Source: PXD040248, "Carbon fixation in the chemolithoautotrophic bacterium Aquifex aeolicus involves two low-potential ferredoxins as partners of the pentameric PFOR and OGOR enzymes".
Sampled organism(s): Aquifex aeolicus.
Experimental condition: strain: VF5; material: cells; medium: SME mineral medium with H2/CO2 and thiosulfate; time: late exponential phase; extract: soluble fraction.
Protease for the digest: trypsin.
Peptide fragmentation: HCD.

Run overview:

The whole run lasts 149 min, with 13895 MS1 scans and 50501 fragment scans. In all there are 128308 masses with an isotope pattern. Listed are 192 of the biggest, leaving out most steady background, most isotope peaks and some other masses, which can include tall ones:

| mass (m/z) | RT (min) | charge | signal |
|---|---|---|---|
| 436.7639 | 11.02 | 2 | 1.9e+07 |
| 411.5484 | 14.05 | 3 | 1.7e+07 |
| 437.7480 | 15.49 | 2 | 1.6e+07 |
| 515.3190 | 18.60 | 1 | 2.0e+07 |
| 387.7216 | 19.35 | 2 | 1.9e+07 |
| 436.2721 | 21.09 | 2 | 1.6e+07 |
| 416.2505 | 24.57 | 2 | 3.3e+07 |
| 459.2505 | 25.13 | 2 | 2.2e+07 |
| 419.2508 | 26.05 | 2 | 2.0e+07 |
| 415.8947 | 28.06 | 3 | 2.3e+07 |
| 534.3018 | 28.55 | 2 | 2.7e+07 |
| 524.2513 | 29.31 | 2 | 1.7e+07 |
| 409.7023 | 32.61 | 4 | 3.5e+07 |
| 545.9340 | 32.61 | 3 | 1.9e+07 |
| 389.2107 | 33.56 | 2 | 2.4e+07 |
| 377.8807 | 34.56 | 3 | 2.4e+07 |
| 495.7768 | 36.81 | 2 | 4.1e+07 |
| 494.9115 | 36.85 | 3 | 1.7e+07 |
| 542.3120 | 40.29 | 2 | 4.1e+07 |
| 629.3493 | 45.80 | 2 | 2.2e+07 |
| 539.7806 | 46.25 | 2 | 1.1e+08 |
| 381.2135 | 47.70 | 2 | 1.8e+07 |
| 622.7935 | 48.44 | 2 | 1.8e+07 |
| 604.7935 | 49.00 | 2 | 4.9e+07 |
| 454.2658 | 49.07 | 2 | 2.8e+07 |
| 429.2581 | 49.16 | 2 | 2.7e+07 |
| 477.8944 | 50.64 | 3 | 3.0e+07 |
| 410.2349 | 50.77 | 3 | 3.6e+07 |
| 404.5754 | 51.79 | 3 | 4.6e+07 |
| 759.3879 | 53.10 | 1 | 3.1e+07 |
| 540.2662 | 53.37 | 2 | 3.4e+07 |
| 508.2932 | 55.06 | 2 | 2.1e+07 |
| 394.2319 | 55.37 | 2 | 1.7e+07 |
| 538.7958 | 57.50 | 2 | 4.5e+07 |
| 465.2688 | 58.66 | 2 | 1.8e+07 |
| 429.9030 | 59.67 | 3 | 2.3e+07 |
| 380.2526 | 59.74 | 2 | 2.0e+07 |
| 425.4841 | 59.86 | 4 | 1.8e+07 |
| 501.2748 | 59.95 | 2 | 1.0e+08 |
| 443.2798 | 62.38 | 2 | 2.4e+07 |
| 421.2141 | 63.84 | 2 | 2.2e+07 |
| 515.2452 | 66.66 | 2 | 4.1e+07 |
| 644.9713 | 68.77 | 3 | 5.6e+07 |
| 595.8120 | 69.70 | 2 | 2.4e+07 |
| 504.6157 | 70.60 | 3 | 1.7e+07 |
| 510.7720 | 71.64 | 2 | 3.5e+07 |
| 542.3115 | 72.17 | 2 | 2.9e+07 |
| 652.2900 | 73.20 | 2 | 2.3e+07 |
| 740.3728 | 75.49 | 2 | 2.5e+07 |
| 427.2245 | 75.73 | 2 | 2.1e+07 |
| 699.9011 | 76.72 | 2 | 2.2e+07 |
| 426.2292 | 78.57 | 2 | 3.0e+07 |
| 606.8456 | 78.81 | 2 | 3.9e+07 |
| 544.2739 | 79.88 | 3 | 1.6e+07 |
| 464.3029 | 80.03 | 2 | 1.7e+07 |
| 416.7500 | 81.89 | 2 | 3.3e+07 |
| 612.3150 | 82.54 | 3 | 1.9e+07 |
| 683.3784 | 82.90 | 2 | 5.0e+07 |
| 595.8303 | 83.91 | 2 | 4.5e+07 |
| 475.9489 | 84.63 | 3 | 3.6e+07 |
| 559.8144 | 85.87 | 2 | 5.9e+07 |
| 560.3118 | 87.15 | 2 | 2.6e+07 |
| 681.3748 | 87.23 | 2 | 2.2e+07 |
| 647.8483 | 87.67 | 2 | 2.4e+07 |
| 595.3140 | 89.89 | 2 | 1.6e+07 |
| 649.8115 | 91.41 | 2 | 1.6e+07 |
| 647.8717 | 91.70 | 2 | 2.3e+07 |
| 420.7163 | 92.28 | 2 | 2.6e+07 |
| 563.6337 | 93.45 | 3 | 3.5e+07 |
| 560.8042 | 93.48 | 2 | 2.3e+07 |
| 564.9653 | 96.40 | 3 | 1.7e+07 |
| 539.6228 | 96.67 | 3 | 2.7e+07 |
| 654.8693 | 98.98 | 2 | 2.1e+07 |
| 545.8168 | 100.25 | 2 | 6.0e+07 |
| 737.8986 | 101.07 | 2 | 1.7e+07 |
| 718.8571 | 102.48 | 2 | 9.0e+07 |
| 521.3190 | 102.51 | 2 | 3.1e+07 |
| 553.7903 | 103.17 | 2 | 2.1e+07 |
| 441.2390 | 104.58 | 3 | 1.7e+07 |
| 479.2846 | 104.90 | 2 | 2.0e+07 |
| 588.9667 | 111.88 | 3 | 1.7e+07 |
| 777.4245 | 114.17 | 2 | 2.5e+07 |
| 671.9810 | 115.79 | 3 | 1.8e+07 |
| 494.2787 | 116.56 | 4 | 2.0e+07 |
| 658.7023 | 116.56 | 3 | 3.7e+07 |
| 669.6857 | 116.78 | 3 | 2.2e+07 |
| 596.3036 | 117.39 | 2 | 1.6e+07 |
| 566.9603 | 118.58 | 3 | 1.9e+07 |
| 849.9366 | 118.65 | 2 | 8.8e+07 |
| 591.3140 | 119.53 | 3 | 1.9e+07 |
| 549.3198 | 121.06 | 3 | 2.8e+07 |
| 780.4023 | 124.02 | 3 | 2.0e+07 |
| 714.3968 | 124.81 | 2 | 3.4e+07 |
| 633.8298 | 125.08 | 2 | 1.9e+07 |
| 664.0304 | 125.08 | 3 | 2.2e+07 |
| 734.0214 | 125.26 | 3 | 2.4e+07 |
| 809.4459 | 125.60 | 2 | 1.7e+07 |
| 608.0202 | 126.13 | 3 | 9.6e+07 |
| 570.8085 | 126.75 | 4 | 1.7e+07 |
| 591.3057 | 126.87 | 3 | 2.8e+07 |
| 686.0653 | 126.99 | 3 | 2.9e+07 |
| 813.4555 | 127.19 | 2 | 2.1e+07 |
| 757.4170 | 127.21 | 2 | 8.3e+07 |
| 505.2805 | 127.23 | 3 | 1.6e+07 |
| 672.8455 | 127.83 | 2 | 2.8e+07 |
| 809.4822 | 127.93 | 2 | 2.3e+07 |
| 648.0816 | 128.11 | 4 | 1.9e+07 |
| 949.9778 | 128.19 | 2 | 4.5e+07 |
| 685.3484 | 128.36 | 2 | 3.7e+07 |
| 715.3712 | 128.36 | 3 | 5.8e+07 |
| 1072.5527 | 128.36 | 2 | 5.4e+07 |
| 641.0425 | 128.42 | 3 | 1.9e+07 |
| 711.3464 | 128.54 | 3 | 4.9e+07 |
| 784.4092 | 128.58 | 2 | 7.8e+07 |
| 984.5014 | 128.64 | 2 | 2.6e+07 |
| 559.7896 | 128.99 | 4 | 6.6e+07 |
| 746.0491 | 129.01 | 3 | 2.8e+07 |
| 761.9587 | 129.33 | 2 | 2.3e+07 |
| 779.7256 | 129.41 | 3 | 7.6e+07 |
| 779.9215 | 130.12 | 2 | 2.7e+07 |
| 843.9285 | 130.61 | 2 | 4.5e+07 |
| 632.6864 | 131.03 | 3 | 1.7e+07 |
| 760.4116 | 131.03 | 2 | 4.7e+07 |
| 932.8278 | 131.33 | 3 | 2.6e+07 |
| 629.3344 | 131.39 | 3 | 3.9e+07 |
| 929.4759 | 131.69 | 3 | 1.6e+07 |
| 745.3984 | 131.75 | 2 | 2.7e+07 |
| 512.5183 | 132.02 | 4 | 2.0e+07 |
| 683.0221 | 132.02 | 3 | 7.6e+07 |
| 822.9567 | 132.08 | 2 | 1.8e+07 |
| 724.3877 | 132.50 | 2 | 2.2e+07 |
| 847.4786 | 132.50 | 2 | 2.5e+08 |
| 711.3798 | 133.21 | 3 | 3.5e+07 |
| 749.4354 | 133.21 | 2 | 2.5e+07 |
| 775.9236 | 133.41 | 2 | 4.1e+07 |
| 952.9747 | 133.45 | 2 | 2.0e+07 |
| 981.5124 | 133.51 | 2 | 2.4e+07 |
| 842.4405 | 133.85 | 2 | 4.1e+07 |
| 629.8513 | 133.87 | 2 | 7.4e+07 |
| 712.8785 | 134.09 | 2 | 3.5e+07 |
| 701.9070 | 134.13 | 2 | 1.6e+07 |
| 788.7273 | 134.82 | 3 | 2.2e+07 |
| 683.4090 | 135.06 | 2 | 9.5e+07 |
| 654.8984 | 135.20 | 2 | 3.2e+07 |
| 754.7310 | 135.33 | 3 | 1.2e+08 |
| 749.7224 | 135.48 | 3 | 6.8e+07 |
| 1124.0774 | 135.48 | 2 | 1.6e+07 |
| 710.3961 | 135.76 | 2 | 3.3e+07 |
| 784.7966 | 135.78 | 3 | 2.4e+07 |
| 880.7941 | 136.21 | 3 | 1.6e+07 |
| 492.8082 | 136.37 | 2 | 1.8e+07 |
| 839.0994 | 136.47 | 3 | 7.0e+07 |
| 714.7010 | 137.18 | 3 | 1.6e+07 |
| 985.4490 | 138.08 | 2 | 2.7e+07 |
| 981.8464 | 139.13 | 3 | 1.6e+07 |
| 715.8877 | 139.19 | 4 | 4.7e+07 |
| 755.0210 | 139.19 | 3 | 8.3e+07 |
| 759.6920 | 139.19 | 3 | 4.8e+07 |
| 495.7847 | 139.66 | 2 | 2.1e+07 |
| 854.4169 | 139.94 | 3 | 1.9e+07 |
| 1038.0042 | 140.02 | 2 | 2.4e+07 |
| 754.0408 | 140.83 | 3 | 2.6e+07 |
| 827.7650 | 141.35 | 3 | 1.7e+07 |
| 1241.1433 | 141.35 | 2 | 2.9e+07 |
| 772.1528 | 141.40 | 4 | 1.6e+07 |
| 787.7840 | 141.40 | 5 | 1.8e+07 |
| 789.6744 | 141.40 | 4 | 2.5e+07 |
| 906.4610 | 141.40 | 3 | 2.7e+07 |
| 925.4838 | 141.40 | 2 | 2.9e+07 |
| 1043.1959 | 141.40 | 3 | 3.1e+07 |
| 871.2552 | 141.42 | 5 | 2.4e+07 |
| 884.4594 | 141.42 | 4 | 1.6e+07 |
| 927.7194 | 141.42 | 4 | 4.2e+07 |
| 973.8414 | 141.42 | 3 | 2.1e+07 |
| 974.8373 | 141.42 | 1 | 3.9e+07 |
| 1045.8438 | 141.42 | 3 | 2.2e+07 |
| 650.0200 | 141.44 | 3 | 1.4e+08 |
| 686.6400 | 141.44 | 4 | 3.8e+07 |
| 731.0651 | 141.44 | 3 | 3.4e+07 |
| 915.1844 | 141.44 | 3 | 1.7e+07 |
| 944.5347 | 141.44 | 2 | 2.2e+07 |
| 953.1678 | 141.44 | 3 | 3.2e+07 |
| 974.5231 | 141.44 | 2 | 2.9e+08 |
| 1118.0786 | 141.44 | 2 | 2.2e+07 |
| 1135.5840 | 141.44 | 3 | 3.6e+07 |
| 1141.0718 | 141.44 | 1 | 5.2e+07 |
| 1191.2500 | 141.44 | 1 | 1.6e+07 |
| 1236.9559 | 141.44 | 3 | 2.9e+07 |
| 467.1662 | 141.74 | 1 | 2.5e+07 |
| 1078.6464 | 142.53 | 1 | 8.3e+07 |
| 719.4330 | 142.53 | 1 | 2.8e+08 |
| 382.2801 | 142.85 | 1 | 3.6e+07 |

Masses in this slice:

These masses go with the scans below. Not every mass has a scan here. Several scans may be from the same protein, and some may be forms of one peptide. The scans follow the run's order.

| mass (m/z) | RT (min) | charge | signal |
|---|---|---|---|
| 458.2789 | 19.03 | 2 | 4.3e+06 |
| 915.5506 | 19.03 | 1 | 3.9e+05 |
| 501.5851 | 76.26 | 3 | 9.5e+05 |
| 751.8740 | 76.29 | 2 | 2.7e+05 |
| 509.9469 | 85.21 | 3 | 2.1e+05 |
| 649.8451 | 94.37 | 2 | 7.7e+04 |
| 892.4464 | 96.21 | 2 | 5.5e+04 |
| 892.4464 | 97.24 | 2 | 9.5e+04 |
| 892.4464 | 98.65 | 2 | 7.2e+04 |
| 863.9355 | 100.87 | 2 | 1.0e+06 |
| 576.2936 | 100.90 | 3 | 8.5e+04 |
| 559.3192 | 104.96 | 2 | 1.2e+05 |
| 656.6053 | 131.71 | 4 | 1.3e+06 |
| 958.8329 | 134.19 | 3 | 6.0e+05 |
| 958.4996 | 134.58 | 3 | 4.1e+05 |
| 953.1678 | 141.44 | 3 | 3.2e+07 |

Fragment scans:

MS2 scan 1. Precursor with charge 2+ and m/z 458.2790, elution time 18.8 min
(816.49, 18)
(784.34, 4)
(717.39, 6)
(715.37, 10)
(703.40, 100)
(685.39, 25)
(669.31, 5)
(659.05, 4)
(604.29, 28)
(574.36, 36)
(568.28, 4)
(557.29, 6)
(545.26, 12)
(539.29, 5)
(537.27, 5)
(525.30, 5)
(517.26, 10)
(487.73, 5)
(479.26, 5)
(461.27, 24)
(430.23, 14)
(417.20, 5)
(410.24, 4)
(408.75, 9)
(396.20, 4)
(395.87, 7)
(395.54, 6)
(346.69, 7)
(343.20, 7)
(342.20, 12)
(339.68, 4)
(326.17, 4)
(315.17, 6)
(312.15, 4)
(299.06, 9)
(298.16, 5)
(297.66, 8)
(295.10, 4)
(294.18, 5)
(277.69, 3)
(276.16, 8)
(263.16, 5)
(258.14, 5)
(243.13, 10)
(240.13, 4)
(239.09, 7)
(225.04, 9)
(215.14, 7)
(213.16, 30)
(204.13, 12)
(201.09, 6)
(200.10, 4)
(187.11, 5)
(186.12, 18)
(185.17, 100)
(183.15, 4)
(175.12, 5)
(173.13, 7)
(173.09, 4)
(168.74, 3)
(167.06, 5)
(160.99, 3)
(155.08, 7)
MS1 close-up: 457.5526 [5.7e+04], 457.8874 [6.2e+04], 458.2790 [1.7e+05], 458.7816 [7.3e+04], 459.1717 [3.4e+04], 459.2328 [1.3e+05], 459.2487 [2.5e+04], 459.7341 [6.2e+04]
Best hit: VIELGKEK 99%
Source protein: Chaperonin GroEL (groEL, O67943)
Explained peaks:
461.27	y4
574.36	y5
703.40	y6
816.49	y7
408.75	y7(2+)
213.16	b2
342.20	b3
258.14	y2-H2O
685.39	y6-H2O
343.20	y6-H2O(2+)
185.17	a2
186.12	GK internal
215.14	IE-CO internal
243.13	IE internal
315.17	GKE internal

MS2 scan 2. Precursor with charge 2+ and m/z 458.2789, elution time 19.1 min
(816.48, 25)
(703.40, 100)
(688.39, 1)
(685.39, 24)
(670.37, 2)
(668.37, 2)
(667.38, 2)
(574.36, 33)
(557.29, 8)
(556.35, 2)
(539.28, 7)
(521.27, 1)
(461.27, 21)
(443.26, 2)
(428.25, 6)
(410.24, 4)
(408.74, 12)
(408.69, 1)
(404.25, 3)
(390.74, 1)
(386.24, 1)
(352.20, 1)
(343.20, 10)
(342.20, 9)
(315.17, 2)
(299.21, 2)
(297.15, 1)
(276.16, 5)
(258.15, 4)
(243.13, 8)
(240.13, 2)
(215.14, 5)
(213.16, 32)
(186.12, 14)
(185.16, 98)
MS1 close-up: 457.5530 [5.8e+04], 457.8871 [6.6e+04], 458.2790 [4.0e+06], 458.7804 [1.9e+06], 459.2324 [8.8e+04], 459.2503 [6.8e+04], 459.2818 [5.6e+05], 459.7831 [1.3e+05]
Same precursor as scan 1 and at about the same time. Shared peaks include that scan's b2, b3, y4, y5, y6, y7 and y7(2+).
Best hit: VIELGKEK 99%
Source protein: Chaperonin GroEL (groEL, O67943)
Explained peaks:
276.16	y2
404.25	y3
461.27	y4
574.36	y5
703.40	y6
352.20	y6(2+)
816.48	y7
408.74	y7(2+)
213.16	b2
342.20	b3
258.15	y2-H2O
386.24	y3-H2O
443.26	y4-H2O
556.35	y5-H2O
685.39	y6-H2O
343.20	y6-H2O(2+)
185.16	a2
186.12	GK internal
215.14	IE-CO internal
243.13	IE internal
297.15	GKE-H2O internal
299.21	LGK internal
315.17	GKE internal
428.25	ELGK internal

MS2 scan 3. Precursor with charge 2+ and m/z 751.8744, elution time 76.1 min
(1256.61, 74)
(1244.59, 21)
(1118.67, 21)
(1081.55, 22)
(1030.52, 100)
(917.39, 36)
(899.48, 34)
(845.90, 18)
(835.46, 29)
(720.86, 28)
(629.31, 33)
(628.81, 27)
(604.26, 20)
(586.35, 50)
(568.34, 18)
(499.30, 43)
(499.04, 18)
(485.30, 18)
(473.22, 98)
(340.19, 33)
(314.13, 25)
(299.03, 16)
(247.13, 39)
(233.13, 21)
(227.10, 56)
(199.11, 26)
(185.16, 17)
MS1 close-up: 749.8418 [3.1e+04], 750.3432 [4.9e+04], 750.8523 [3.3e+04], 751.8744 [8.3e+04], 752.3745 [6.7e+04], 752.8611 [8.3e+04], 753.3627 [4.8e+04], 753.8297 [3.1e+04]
Best hit: KKDITPTDMPELD 90%
Source protein: Chaperonin GroEL (groEL, O67943)
Explained peaks:
247.13	y2
473.22	y4
604.26	y5
917.39	y8
485.30	b4
586.35	b5
899.48	b8
1030.52	b9
1256.61	b11
628.81	b11(2+)
568.34	b5-H2O
199.11	TP internal
227.10	PE internal
314.13	PTD internal
340.19	PEL internal
629.31	b11(2+) M+1

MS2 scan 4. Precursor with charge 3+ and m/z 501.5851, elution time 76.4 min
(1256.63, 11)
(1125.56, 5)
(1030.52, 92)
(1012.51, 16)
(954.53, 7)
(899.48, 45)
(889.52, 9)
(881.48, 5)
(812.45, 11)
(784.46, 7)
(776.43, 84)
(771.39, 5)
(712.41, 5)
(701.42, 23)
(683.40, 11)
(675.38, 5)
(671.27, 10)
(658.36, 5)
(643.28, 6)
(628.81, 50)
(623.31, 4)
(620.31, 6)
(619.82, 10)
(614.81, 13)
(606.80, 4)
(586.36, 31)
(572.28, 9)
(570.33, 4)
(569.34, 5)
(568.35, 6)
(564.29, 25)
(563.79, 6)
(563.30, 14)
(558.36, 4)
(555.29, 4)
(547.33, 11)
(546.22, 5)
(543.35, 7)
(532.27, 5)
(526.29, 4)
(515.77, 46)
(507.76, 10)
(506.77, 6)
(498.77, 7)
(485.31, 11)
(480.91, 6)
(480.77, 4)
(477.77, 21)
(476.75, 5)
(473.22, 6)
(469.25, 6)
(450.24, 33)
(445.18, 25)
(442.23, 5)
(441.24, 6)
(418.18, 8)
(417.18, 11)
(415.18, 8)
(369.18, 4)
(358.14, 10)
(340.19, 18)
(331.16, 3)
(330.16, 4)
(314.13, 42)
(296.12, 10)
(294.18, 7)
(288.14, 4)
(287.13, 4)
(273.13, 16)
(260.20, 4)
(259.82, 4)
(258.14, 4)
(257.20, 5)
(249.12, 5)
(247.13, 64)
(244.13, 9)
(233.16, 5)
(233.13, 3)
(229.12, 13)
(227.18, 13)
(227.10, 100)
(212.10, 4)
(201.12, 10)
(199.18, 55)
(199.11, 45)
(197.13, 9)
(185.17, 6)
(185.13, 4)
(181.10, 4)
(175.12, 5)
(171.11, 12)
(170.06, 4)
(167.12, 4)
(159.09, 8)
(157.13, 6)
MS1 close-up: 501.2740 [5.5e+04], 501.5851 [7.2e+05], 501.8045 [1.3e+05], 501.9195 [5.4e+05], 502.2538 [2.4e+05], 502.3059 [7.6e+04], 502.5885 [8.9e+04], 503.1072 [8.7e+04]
The same neutral mass as scan 3, at another charge and at about the same time. Shared peaks include scan 3's b4, b5, b8, b9, b11, b11(2+), y2 and y4.
Best hit: KKDITPTDMPELD 99%
Source protein: Chaperonin GroEL (groEL, O67943)
Explained peaks:
247.13	y2
473.22	y4
257.20	b2
485.31	b4
586.36	b5
683.40	b6
784.46	b7
899.48	b8
450.24	b8(2+)
1030.52	b9
515.77	b9(2+)
564.29	b10(2+)
1256.63	b11
628.81	b11(2+)
229.12	y2-H2O
568.35	b5-H2O
881.48	b8-H2O
441.24	b8-H2O(2+)
1012.51	b9-H2O
506.77	b9-H2O(2+)
555.29	b10-H2O(2+)
619.82	b11-H2O(2+)
558.36	a5
296.12	PTD-H2O internal
314.13	PTD internal
340.19	PEL internal
358.14	MPE internal
415.18	TPTD internal
445.18	PTDM internal
671.27	PTDMPE internal

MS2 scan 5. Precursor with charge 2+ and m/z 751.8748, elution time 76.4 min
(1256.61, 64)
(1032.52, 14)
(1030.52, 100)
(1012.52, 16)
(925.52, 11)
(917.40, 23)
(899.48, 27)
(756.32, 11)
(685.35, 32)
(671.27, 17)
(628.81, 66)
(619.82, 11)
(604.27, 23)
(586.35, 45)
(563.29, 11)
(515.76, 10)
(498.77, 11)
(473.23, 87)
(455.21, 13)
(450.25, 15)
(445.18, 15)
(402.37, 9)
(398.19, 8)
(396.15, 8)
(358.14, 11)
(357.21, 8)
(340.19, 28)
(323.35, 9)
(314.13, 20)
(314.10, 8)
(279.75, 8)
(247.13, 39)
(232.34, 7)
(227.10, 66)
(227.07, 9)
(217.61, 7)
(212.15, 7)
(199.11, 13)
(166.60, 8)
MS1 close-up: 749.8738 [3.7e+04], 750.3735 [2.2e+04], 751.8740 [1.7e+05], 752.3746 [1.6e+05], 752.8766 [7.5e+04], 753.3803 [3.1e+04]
Same precursor as scan 3 and at about the same time. The peaks in common include scan 3's b8, b9, b11, b11(2+), y2, y4, y5 and y8.
Best hit: KKDITPTDMPELD 90%
Source protein: Chaperonin GroEL (groEL, O67943)
Explained peaks:
247.13	y2
473.23	y4
604.27	y5
917.40	y8
586.35	b5
899.48	b8
450.25	b8(2+)
1030.52	b9
515.76	b9(2+)
1256.61	b11
628.81	b11(2+)
685.35	b12(2+)
455.21	y4-H2O
1012.52	b9-H2O
199.11	TP internal
227.10	PE internal
314.13	PTD internal
340.19	PEL internal
357.21	KDI internal
358.14	MPE internal
445.18	PTDM internal

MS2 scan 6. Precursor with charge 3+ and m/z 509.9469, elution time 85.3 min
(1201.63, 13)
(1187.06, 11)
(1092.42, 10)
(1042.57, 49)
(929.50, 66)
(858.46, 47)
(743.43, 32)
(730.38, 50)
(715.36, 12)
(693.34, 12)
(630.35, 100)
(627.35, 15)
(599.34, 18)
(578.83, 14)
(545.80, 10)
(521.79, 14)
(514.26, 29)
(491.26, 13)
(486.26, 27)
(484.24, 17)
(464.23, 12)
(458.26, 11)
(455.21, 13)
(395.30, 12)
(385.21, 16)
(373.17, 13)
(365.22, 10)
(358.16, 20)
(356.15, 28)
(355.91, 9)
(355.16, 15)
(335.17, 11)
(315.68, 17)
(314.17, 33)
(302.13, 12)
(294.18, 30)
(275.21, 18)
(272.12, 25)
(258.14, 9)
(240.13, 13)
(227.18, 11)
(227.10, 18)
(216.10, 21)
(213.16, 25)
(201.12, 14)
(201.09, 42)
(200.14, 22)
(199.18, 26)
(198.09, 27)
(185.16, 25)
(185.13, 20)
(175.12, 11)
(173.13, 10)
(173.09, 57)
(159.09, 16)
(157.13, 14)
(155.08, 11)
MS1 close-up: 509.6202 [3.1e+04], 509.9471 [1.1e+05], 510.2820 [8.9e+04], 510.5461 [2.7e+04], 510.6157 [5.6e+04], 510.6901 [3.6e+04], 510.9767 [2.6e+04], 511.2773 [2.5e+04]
Best hit: TAEALIADLPEEKK 99%
Source protein: Chaperonin GroEL (groEL, O67943)
Explained peaks:
275.21	y2
630.35	y5
315.68	y5(2+)
743.43	y6
858.46	y7
929.50	y8
1042.57	y9
521.79	y9(2+)
173.09	b2
302.13	b3
373.17	b4
486.26	b5
599.34	b6
258.14	y4-H2O(2+)
155.08	b2-H2O
355.16	b4-H2O
458.26	a5
157.13	AL-CO internal
185.13	AL internal
199.18	LI-CO internal
201.09	AE internal
227.10	PE internal
227.18	LI internal
272.12	AEA internal
314.17	EAL internal
356.15	PEE internal
385.21	AEAL internal
455.21	DLPE internal
484.24	PEEK internal

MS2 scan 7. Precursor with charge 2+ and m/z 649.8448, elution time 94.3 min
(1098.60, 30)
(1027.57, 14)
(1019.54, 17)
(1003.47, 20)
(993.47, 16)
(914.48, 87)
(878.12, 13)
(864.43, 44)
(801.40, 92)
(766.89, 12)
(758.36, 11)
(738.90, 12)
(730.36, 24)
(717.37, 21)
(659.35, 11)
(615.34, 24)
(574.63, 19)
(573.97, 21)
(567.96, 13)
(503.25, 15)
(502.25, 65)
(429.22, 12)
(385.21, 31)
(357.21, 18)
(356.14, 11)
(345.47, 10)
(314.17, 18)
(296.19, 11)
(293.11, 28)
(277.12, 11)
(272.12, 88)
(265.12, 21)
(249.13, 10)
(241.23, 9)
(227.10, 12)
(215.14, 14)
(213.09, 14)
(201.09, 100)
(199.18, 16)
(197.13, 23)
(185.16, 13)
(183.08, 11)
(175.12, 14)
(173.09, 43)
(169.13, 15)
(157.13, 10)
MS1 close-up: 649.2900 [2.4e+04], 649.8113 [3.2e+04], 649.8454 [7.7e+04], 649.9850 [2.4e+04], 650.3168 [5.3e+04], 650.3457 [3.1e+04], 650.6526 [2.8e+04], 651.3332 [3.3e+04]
Best hit: AEALIADLPEEK 99%
Source protein: Chaperonin GroEL (groEL, O67943)
Explained peaks:
502.25	y4
615.34	y5
730.36	y6
801.40	y7
914.48	y8
1027.57	y9
1098.60	y10
201.09	b2
272.12	b3
385.21	b4
183.08	b2-H2O
173.09	a2
357.21	a4
227.10	PE internal
314.17	EAL internal
356.14	PEE internal

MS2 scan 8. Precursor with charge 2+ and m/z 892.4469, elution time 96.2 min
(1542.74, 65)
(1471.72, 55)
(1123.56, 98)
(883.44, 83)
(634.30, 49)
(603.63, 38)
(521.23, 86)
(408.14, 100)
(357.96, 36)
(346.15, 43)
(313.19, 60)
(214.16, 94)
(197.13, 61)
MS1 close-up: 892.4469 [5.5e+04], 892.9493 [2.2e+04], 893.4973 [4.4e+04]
Best hit: QIAYNAGYD(+57.02)GSVVLEK 20%; QIAYNAGYDGSVVLE(+57.02)K 15%
Source protein: Chaperonin GroEL (groEL, O67943), if the peptide is right
Explained peaks (best match):
1123.56	y10
1471.72	y13
1542.74	y14
313.19	b3
214.16	a2
883.44	precursor-H2O(2+)

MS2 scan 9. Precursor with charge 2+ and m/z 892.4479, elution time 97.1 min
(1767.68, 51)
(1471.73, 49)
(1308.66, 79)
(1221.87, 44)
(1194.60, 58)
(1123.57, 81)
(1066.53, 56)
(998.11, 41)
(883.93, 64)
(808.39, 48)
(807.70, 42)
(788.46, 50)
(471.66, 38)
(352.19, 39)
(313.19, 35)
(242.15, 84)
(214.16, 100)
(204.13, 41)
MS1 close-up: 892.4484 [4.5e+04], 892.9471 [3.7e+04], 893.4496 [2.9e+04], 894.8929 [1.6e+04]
Best hit: QIAYNAGYDGSVVLE(+57.02)K 20%; QIAYNAGYDGSVVLEK(+57.02) 15%
Source protein: Chaperonin GroEL (groEL, O67943), if the peptide is right
Explained peaks (best match):
788.46	y7
1066.53	y9
1123.57	y10
1194.60	y11
1308.66	y12
1471.73	y13
242.15	b2
313.19	b3
214.16	a2
883.93	precursor-NH3(2+)

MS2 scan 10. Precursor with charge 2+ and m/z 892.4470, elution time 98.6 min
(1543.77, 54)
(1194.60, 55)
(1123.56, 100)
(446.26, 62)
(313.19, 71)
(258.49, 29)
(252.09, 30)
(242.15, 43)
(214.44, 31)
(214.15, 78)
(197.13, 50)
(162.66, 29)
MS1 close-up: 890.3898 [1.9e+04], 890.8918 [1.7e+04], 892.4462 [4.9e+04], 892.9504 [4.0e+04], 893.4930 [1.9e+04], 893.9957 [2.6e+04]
Best hit: QIAYNAGYDGSVVLE(+57.02)K 35%
Source protein: Chaperonin GroEL (groEL, O67943), if the peptide is right
Explained peaks:
446.26	y3
1123.56	y10
1194.60	y11
242.15	b2
313.19	b3
214.15	a2

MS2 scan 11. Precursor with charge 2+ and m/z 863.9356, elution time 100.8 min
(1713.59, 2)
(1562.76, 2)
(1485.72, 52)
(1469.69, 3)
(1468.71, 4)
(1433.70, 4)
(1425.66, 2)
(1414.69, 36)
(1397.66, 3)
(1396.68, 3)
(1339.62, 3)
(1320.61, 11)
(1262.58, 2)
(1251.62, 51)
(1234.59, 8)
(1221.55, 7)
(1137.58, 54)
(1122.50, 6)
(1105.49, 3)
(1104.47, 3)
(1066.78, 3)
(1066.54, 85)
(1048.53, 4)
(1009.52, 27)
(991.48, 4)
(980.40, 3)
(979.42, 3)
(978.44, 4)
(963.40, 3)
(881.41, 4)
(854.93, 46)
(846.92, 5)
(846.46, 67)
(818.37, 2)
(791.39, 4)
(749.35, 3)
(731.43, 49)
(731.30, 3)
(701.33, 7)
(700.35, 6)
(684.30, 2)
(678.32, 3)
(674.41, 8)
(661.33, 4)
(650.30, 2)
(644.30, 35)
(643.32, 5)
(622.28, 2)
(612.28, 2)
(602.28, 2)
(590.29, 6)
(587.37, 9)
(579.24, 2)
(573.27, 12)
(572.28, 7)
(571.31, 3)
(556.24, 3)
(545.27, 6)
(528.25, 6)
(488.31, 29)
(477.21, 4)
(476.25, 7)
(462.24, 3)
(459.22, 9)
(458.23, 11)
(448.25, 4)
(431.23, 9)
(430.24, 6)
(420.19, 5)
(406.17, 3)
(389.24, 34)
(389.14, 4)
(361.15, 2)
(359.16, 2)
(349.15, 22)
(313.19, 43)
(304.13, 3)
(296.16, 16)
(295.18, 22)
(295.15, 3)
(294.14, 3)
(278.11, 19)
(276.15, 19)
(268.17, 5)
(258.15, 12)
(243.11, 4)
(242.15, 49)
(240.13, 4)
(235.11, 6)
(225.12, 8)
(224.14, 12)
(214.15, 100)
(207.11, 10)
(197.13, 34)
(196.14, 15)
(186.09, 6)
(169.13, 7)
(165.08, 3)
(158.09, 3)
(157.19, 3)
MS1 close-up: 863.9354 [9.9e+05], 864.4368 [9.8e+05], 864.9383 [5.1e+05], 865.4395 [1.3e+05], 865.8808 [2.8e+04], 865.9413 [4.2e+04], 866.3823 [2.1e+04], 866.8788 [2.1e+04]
Best hit: QIAYNAGYDGSVVLEK 99%
Source protein: Chaperonin GroEL (groEL, O67943)
Explained peaks:
276.15	y2
389.24	y3
488.31	y4
587.37	y5
674.41	y6
731.43	y7
846.46	y8
1009.52	y9
1066.54	y10
1137.58	y11
1251.62	y12
1414.69	y13
1485.72	y14
242.15	b2
313.19	b3
476.25	b4
590.29	b5
661.33	b6
881.41	b8
258.15	y2-H2O
1048.53	y10-H2O
1234.59	y12-NH3
1396.68	y13-H2O
1397.66	y13-NH3
791.39	y15-NH3(2+)
224.14	b2-H2O
225.12	b2-NH3
295.18	b3-H2O
296.16	b3-NH3
459.22	b4-NH3
572.28	b5-H2O
573.27	b5-NH3
643.32	b6-H2O
644.30	b6-NH3
701.33	b7-NH3
978.44	b9-H2O
979.42	b9-NH3
1221.55	b12-H2O
1320.61	b13-H2O
1433.70	b14-H2O
1562.76	b15-H2O
214.15	a2
448.25	a4
854.93	precursor-H2O(2+)
158.09	NA-CO internal
186.09	NA internal
207.11	AY-CO internal
235.11	AY internal
243.11	NAG internal
278.11	YN internal
349.15	AYN internal
359.16	DGSV internal
406.17	YNAG internal
420.19	AYNA internal
462.24	IAYN internal

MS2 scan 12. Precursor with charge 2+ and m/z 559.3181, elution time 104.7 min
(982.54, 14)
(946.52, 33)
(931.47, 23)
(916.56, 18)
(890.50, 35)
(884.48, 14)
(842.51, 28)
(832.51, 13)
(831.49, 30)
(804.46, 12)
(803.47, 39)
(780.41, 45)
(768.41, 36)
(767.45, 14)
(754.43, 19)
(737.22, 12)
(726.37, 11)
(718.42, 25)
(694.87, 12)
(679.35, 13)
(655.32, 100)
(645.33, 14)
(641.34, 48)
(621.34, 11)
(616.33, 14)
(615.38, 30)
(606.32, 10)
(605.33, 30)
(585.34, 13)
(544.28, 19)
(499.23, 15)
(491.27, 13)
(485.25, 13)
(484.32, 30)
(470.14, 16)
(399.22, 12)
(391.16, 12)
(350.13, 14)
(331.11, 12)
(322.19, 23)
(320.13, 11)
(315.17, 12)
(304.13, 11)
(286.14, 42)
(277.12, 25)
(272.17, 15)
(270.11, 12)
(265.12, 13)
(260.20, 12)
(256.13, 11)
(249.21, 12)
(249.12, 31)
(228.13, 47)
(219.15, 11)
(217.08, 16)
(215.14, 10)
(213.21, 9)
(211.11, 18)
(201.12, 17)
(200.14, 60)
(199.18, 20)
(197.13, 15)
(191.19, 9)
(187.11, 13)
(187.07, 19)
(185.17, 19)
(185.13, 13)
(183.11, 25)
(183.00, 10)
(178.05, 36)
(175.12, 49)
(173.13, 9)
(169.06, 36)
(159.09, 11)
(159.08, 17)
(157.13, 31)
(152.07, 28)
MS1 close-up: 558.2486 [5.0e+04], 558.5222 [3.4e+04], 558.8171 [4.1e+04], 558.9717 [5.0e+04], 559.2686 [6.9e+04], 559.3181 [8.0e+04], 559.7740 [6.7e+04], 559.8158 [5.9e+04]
Best hit: none found

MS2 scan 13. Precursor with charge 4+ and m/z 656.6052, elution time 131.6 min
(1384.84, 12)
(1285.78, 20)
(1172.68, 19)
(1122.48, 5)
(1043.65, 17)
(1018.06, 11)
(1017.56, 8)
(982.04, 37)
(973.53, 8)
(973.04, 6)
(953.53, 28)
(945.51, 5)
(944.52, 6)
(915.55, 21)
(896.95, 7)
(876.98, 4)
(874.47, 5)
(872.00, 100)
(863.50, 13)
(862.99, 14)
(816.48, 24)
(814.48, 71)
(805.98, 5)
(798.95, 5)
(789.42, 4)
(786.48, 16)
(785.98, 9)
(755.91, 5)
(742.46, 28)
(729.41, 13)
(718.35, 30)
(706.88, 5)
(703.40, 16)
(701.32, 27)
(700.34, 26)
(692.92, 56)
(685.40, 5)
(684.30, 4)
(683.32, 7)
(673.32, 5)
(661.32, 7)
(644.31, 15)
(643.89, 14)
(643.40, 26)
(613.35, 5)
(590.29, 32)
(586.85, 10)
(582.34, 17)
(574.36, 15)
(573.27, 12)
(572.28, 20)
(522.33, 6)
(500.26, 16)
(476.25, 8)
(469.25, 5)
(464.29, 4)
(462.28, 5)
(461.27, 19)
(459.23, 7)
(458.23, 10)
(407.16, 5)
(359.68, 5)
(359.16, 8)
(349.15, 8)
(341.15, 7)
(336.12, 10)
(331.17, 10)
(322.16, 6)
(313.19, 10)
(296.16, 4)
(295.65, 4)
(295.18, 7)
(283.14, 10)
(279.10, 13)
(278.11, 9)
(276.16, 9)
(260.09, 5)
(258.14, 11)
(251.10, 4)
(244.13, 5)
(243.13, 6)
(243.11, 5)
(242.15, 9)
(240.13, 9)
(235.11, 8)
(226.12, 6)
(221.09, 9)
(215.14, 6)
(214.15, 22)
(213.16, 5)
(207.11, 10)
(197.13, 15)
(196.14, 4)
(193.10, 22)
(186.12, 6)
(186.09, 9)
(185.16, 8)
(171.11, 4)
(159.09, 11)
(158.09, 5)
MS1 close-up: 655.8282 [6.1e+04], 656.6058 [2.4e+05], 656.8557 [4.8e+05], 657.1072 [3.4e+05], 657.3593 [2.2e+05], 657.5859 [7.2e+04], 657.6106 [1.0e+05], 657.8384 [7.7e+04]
Against scan 11, the neutral mass is about 896.54 Da heavier. Shared peaks include that scan's b2, b3, b4, b5, b6 and y2. Shifted by that mass: that scan's y3 to 1285.78 (y11 here), y4 to 1384.84 (y12 here).
Best hit: QIAYNAGYDGSVVLEKVIELGKEK 99%
Source protein: Chaperonin GroEL (groEL, O67943)
Explained peaks:
276.16	y2
461.27	y4
574.36	y5
703.40	y6
816.48	y7
915.55	y8
1043.65	y9
522.33	y9(2+)
1172.68	y10
586.85	y10(2+)
1285.78	y11
643.40	y11(2+)
1384.84	y12
692.92	y12(2+)
462.28	y12(3+)
742.46	y13(2+)
785.98	y14(2+)
814.48	y15(2+)
872.00	y16(2+)
953.53	y17(2+)
982.04	y18(2+)
1017.56	y19(2+)
242.15	b2
313.19	b3
476.25	b4
590.29	b5
661.32	b6
718.35	b7
258.14	y2-H2O
685.40	y6-H2O
805.98	y15-NH3(2+)
862.99	y16-H2O(2+)
944.52	y17-H2O(2+)
973.04	y18-H2O(2+)
973.53	y18-NH3(2+)
295.18	b3-H2O
296.16	b3-NH3
458.23	b4-H2O
459.23	b4-NH3
572.28	b5-H2O
573.27	b5-NH3
644.31	b6-NH3
700.34	b7-H2O
701.32	b7-NH3
1122.48	b11-H2O
214.15	a2
158.09	NA-CO internal
171.11	LG internal
185.16	VL-CO internal
186.09	NA internal
186.12	GK internal
193.10	GY-CO internal
207.11	AY-CO internal
213.16	VL internal
215.14	LE-CO internal
221.09	GY internal
226.12	GSV-H2O internal
235.11	AY internal
243.11	NAG internal
243.13	LE internal
244.13	GSV internal
251.10	YD-CO internal
260.09	DGS internal
278.11	YN internal
279.10	YD internal
336.12	GYD internal
349.15	AYN internal
359.16	DGSV internal
407.16	AGYD internal
786.48	y14(2+) M+1
1018.06	y19(2+) M+1

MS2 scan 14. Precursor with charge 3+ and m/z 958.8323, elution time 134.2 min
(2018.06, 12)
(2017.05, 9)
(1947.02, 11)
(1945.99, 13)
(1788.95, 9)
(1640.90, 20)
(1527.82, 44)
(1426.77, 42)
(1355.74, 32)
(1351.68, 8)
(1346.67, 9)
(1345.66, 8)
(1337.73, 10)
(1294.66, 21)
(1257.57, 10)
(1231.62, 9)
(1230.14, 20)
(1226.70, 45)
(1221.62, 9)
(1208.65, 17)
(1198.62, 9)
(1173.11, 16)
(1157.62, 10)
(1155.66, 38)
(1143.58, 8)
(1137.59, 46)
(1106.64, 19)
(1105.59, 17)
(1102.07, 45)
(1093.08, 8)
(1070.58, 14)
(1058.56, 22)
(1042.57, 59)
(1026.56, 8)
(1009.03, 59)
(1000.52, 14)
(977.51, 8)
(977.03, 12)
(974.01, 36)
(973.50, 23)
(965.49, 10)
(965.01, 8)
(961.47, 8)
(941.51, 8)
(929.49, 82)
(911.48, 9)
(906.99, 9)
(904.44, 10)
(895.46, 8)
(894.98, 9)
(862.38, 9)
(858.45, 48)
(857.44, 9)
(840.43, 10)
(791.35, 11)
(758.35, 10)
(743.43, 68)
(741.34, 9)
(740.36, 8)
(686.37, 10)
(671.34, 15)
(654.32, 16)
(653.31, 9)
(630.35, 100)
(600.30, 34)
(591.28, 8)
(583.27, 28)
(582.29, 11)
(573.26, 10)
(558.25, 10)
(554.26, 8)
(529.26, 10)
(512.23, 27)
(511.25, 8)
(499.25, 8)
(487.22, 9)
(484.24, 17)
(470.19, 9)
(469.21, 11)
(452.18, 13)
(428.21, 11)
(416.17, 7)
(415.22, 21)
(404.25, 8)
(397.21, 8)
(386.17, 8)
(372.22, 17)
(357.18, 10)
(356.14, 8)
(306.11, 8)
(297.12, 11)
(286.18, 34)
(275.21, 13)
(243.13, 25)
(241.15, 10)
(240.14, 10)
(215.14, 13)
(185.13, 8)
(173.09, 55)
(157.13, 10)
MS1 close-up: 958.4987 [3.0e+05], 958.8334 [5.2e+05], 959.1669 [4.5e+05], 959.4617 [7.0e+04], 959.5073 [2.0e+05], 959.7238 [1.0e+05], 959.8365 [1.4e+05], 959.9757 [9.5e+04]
Best hit: TAIENAASVAGTM(+15.99)LTAEALIADLPEEKK selected as M+1 99%
Source protein: Chaperonin GroEL (groEL, O67943)
Explained peaks:
275.21	y2
404.25	y3
630.35	y5
743.43	y6
372.22	y6(2+)
858.45	y7
929.49	y8
1042.57	y9
1155.66	y10
1226.70	y11
1355.74	y12
1426.77	y13
1527.82	y14
1640.90	y15
1945.99	y18
973.50	y18(2+)
2017.05	y19
1009.03	y19(2+)
1058.56	y20(2+)
1102.07	y21(2+)
1137.59	y22(2+)
1173.11	y23(2+)
1230.14	y24(2+)
1294.66	y25(2+)
173.09	b2
286.18	b3
415.22	b4
529.26	b5
600.30	b6
671.34	b7
857.44	b9
1346.67	b14
911.48	y8-H2O
1337.73	y12-H2O
941.51	y18-CH4SO(2+)
965.01	y18-NH3(2+)
977.03	y19-CH4SO(2+)
1000.52	y19-NH3(2+)
1026.56	y20-CH4SO(2+)
1093.08	y21-H2O(2+)
1105.59	y22-CH4SO(2+)
1221.62	y24-NH3(2+)
397.21	b4-H2O
511.25	b5-H2O
512.23	b5-NH3
582.29	b6-H2O
583.27	b6-NH3
740.36	b8-H2O
741.34	b8-NH3
157.13	AI-CO internal
185.13	AI internal
215.14	LT internal
243.13	IE internal
306.11	GTM(+15.99) internal
356.14	PEE internal
357.18	IEN internal
386.17	ENAA internal
428.21	AIEN internal
484.24	PEEK internal
974.01	y18(2+) M+1
2018.06	y19 M+1

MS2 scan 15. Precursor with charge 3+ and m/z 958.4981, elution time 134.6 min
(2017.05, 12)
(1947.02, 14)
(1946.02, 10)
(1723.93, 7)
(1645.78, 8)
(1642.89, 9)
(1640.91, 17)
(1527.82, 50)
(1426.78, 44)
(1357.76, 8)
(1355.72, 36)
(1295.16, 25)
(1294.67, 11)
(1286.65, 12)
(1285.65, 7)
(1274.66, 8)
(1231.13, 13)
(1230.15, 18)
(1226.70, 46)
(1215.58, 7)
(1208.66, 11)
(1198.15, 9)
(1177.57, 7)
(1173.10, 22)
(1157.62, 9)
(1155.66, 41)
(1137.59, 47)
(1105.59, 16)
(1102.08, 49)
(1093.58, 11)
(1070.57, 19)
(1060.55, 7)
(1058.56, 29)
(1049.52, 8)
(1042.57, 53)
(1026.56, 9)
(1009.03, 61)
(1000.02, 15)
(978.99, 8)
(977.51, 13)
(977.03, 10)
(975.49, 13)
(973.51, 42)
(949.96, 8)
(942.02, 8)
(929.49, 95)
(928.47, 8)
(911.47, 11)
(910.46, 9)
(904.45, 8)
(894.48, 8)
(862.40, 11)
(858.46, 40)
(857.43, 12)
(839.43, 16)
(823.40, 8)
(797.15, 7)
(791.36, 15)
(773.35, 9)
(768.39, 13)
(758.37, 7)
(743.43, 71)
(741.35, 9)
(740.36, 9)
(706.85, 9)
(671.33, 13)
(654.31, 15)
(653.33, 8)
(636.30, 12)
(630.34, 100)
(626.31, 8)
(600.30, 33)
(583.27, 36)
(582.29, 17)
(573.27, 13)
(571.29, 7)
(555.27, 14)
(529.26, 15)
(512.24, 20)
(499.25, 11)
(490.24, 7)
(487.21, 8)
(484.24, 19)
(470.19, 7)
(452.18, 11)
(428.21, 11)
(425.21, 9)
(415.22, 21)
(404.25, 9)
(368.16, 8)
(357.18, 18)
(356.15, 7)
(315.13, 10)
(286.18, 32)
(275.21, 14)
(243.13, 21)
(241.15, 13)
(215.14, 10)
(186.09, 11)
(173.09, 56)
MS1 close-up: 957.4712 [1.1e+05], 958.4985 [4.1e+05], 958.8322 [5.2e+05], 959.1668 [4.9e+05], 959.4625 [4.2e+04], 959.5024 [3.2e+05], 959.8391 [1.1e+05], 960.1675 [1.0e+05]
Relative to scan 6, the neutral mass is about 1345.65 Da heavier. Shared peaks include that scan's b2, y2, y5, y6, y7, y8 and y9.
Best hit: TAIENAASVAGTM(+15.99)LTAEALIADLPEEKK 99%
Source protein: Chaperonin GroEL (groEL, O67943)
Explained peaks:
275.21	y2
404.25	y3
630.34	y5
743.43	y6
858.46	y7
929.49	y8
1042.57	y9
1155.66	y10
1226.70	y11
1426.78	y13
1527.82	y14
1640.91	y15
894.48	y16(2+)
1946.02	y18
973.51	y18(2+)
2017.05	y19
1009.03	y19(2+)
1058.56	y20(2+)
1102.08	y21(2+)
1137.59	y22(2+)
1230.15	y24(2+)
1294.67	y25(2+)
173.09	b2
286.18	b3
415.22	b4
529.26	b5
600.30	b6
671.33	b7
758.37	b8
857.43	b9
928.47	b10
977.03	y19-CH4SO(2+)
1000.02	y19-H2O(2+)
1026.56	y20-CH4SO(2+)
1105.59	y22-CH4SO(2+)
1285.65	y25-H2O(2+)
512.24	b5-NH3
582.29	b6-H2O
583.27	b6-NH3
653.33	b7-H2O
654.31	b7-NH3
740.36	b8-H2O
839.43	b9-H2O
910.46	b10-H2O
186.09	NA internal
215.14	LT internal
243.13	IE internal
315.13	ENA internal
356.15	PEE internal
357.18	IEN internal
428.21	AIEN internal
484.24	PEEK internal
1947.02	y18 M+1

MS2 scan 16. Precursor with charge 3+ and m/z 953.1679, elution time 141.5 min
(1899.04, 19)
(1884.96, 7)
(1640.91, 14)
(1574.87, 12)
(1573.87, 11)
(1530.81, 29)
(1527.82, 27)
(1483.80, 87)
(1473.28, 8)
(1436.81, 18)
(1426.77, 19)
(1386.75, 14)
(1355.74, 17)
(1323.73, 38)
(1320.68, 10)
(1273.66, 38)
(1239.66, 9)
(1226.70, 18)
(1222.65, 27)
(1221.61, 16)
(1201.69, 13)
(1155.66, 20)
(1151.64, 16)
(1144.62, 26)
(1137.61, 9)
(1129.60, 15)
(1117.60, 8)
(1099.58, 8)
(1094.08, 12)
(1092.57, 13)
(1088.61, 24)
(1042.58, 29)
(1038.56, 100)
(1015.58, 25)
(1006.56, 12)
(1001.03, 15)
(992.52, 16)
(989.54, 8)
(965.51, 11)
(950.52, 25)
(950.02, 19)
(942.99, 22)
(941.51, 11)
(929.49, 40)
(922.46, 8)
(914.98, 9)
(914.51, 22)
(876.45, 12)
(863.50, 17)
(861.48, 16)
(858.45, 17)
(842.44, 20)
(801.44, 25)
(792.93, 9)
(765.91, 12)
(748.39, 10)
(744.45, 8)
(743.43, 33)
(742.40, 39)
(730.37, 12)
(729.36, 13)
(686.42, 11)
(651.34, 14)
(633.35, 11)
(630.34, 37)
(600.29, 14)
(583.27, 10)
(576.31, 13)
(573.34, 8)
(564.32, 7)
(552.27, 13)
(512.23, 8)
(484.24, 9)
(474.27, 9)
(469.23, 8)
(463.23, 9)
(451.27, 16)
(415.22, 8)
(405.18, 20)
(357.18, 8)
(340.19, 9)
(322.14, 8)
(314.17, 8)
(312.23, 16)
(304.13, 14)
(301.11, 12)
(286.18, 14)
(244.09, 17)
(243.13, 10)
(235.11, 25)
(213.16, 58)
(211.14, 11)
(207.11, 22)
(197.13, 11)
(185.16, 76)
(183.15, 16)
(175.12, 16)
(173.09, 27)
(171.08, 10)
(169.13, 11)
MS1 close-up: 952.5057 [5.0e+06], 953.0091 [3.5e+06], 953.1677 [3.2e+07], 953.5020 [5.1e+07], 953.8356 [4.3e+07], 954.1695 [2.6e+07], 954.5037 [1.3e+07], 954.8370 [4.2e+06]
Compared with scan 15, this peptide measures about 15.99 Da lighter. Recurring here: scan 15's y7, y8, y9, y10, y11, y13, y14 and y15. Moved by the same mass, divided by the ion's charge: scan 15's y18(2+) to 965.51, y19(2+) to 1001.03, y21(2+) to 1094.08, y22(2+) to 1129.60.
Best hit: TAIENAASVAGTMLTAEALIADLPEEKK 99%
Source protein: Chaperonin GroEL (groEL, O67943)
Explained peaks:
630.34	y5
743.43	y6
858.45	y7
929.49	y8
1042.58	y9
1155.66	y10
1226.70	y11
1355.74	y12
1426.77	y13
1527.82	y14
1640.91	y15
965.51	y18(2+)
1001.03	y19(2+)
1094.08	y21(2+)
1129.60	y22(2+)
173.09	b2
286.18	b3
415.22	b4
600.29	b6
992.52	y19-NH3(2+)
512.23	b5-NH3
583.27	b6-NH3
314.17	AIE internal
340.19	LPE internal
357.18	IEN internal
469.23	LPEE internal
484.24	PEEK internal

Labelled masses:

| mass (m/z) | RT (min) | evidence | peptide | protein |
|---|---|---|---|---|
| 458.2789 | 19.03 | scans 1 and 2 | VIELGKEK | groEL |
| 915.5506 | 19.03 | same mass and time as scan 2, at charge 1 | VIELGKEK | groEL |
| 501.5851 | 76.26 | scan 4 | KKDITPTDMPELD | groEL |
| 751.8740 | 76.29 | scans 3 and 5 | KKDITPTDMPELD | groEL |
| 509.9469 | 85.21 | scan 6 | TAEALIADLPEEKK | groEL |
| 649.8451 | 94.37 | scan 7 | AEALIADLPEEK | groEL |
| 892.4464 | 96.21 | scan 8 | QIAYNAGYD(+57.02)GSVVLEK (only a guess) | groEL, if the peptide is right |
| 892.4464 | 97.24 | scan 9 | QIAYNAGYDGSVVLE(+57.02)K (only a guess) | groEL, if the peptide is right |
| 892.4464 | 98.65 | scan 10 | QIAYNAGYDGSVVLE(+57.02)K (only a guess) | groEL, if the peptide is right |
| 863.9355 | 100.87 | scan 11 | QIAYNAGYDGSVVLEK | groEL |
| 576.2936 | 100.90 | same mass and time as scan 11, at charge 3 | QIAYNAGYDGSVVLEK | groEL |
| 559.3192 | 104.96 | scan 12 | unassigned | - |
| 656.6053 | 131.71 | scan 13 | QIAYNAGYDGSVVLEKVIELGKEK | groEL |
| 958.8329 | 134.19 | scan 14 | TAIENAASVAGTM(+15.99)LTAEALIADLPEEKK selected as M+1 | groEL |
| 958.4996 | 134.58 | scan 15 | TAIENAASVAGTM(+15.99)LTAEALIADLPEEKK | groEL |
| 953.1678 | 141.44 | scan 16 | TAIENAASVAGTMLTAEALIADLPEEKK | groEL |

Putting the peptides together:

- Scans 1, 2, 3, 4, 5, 6, 7, 11, 13, 14, 15 and 16: 7 peptides of Chaperonin GroEL (groEL, O67943). These scans cover residues 453-476 and 506-545 of its 545 residues. Scans 8, 9 and 10 may belong here too.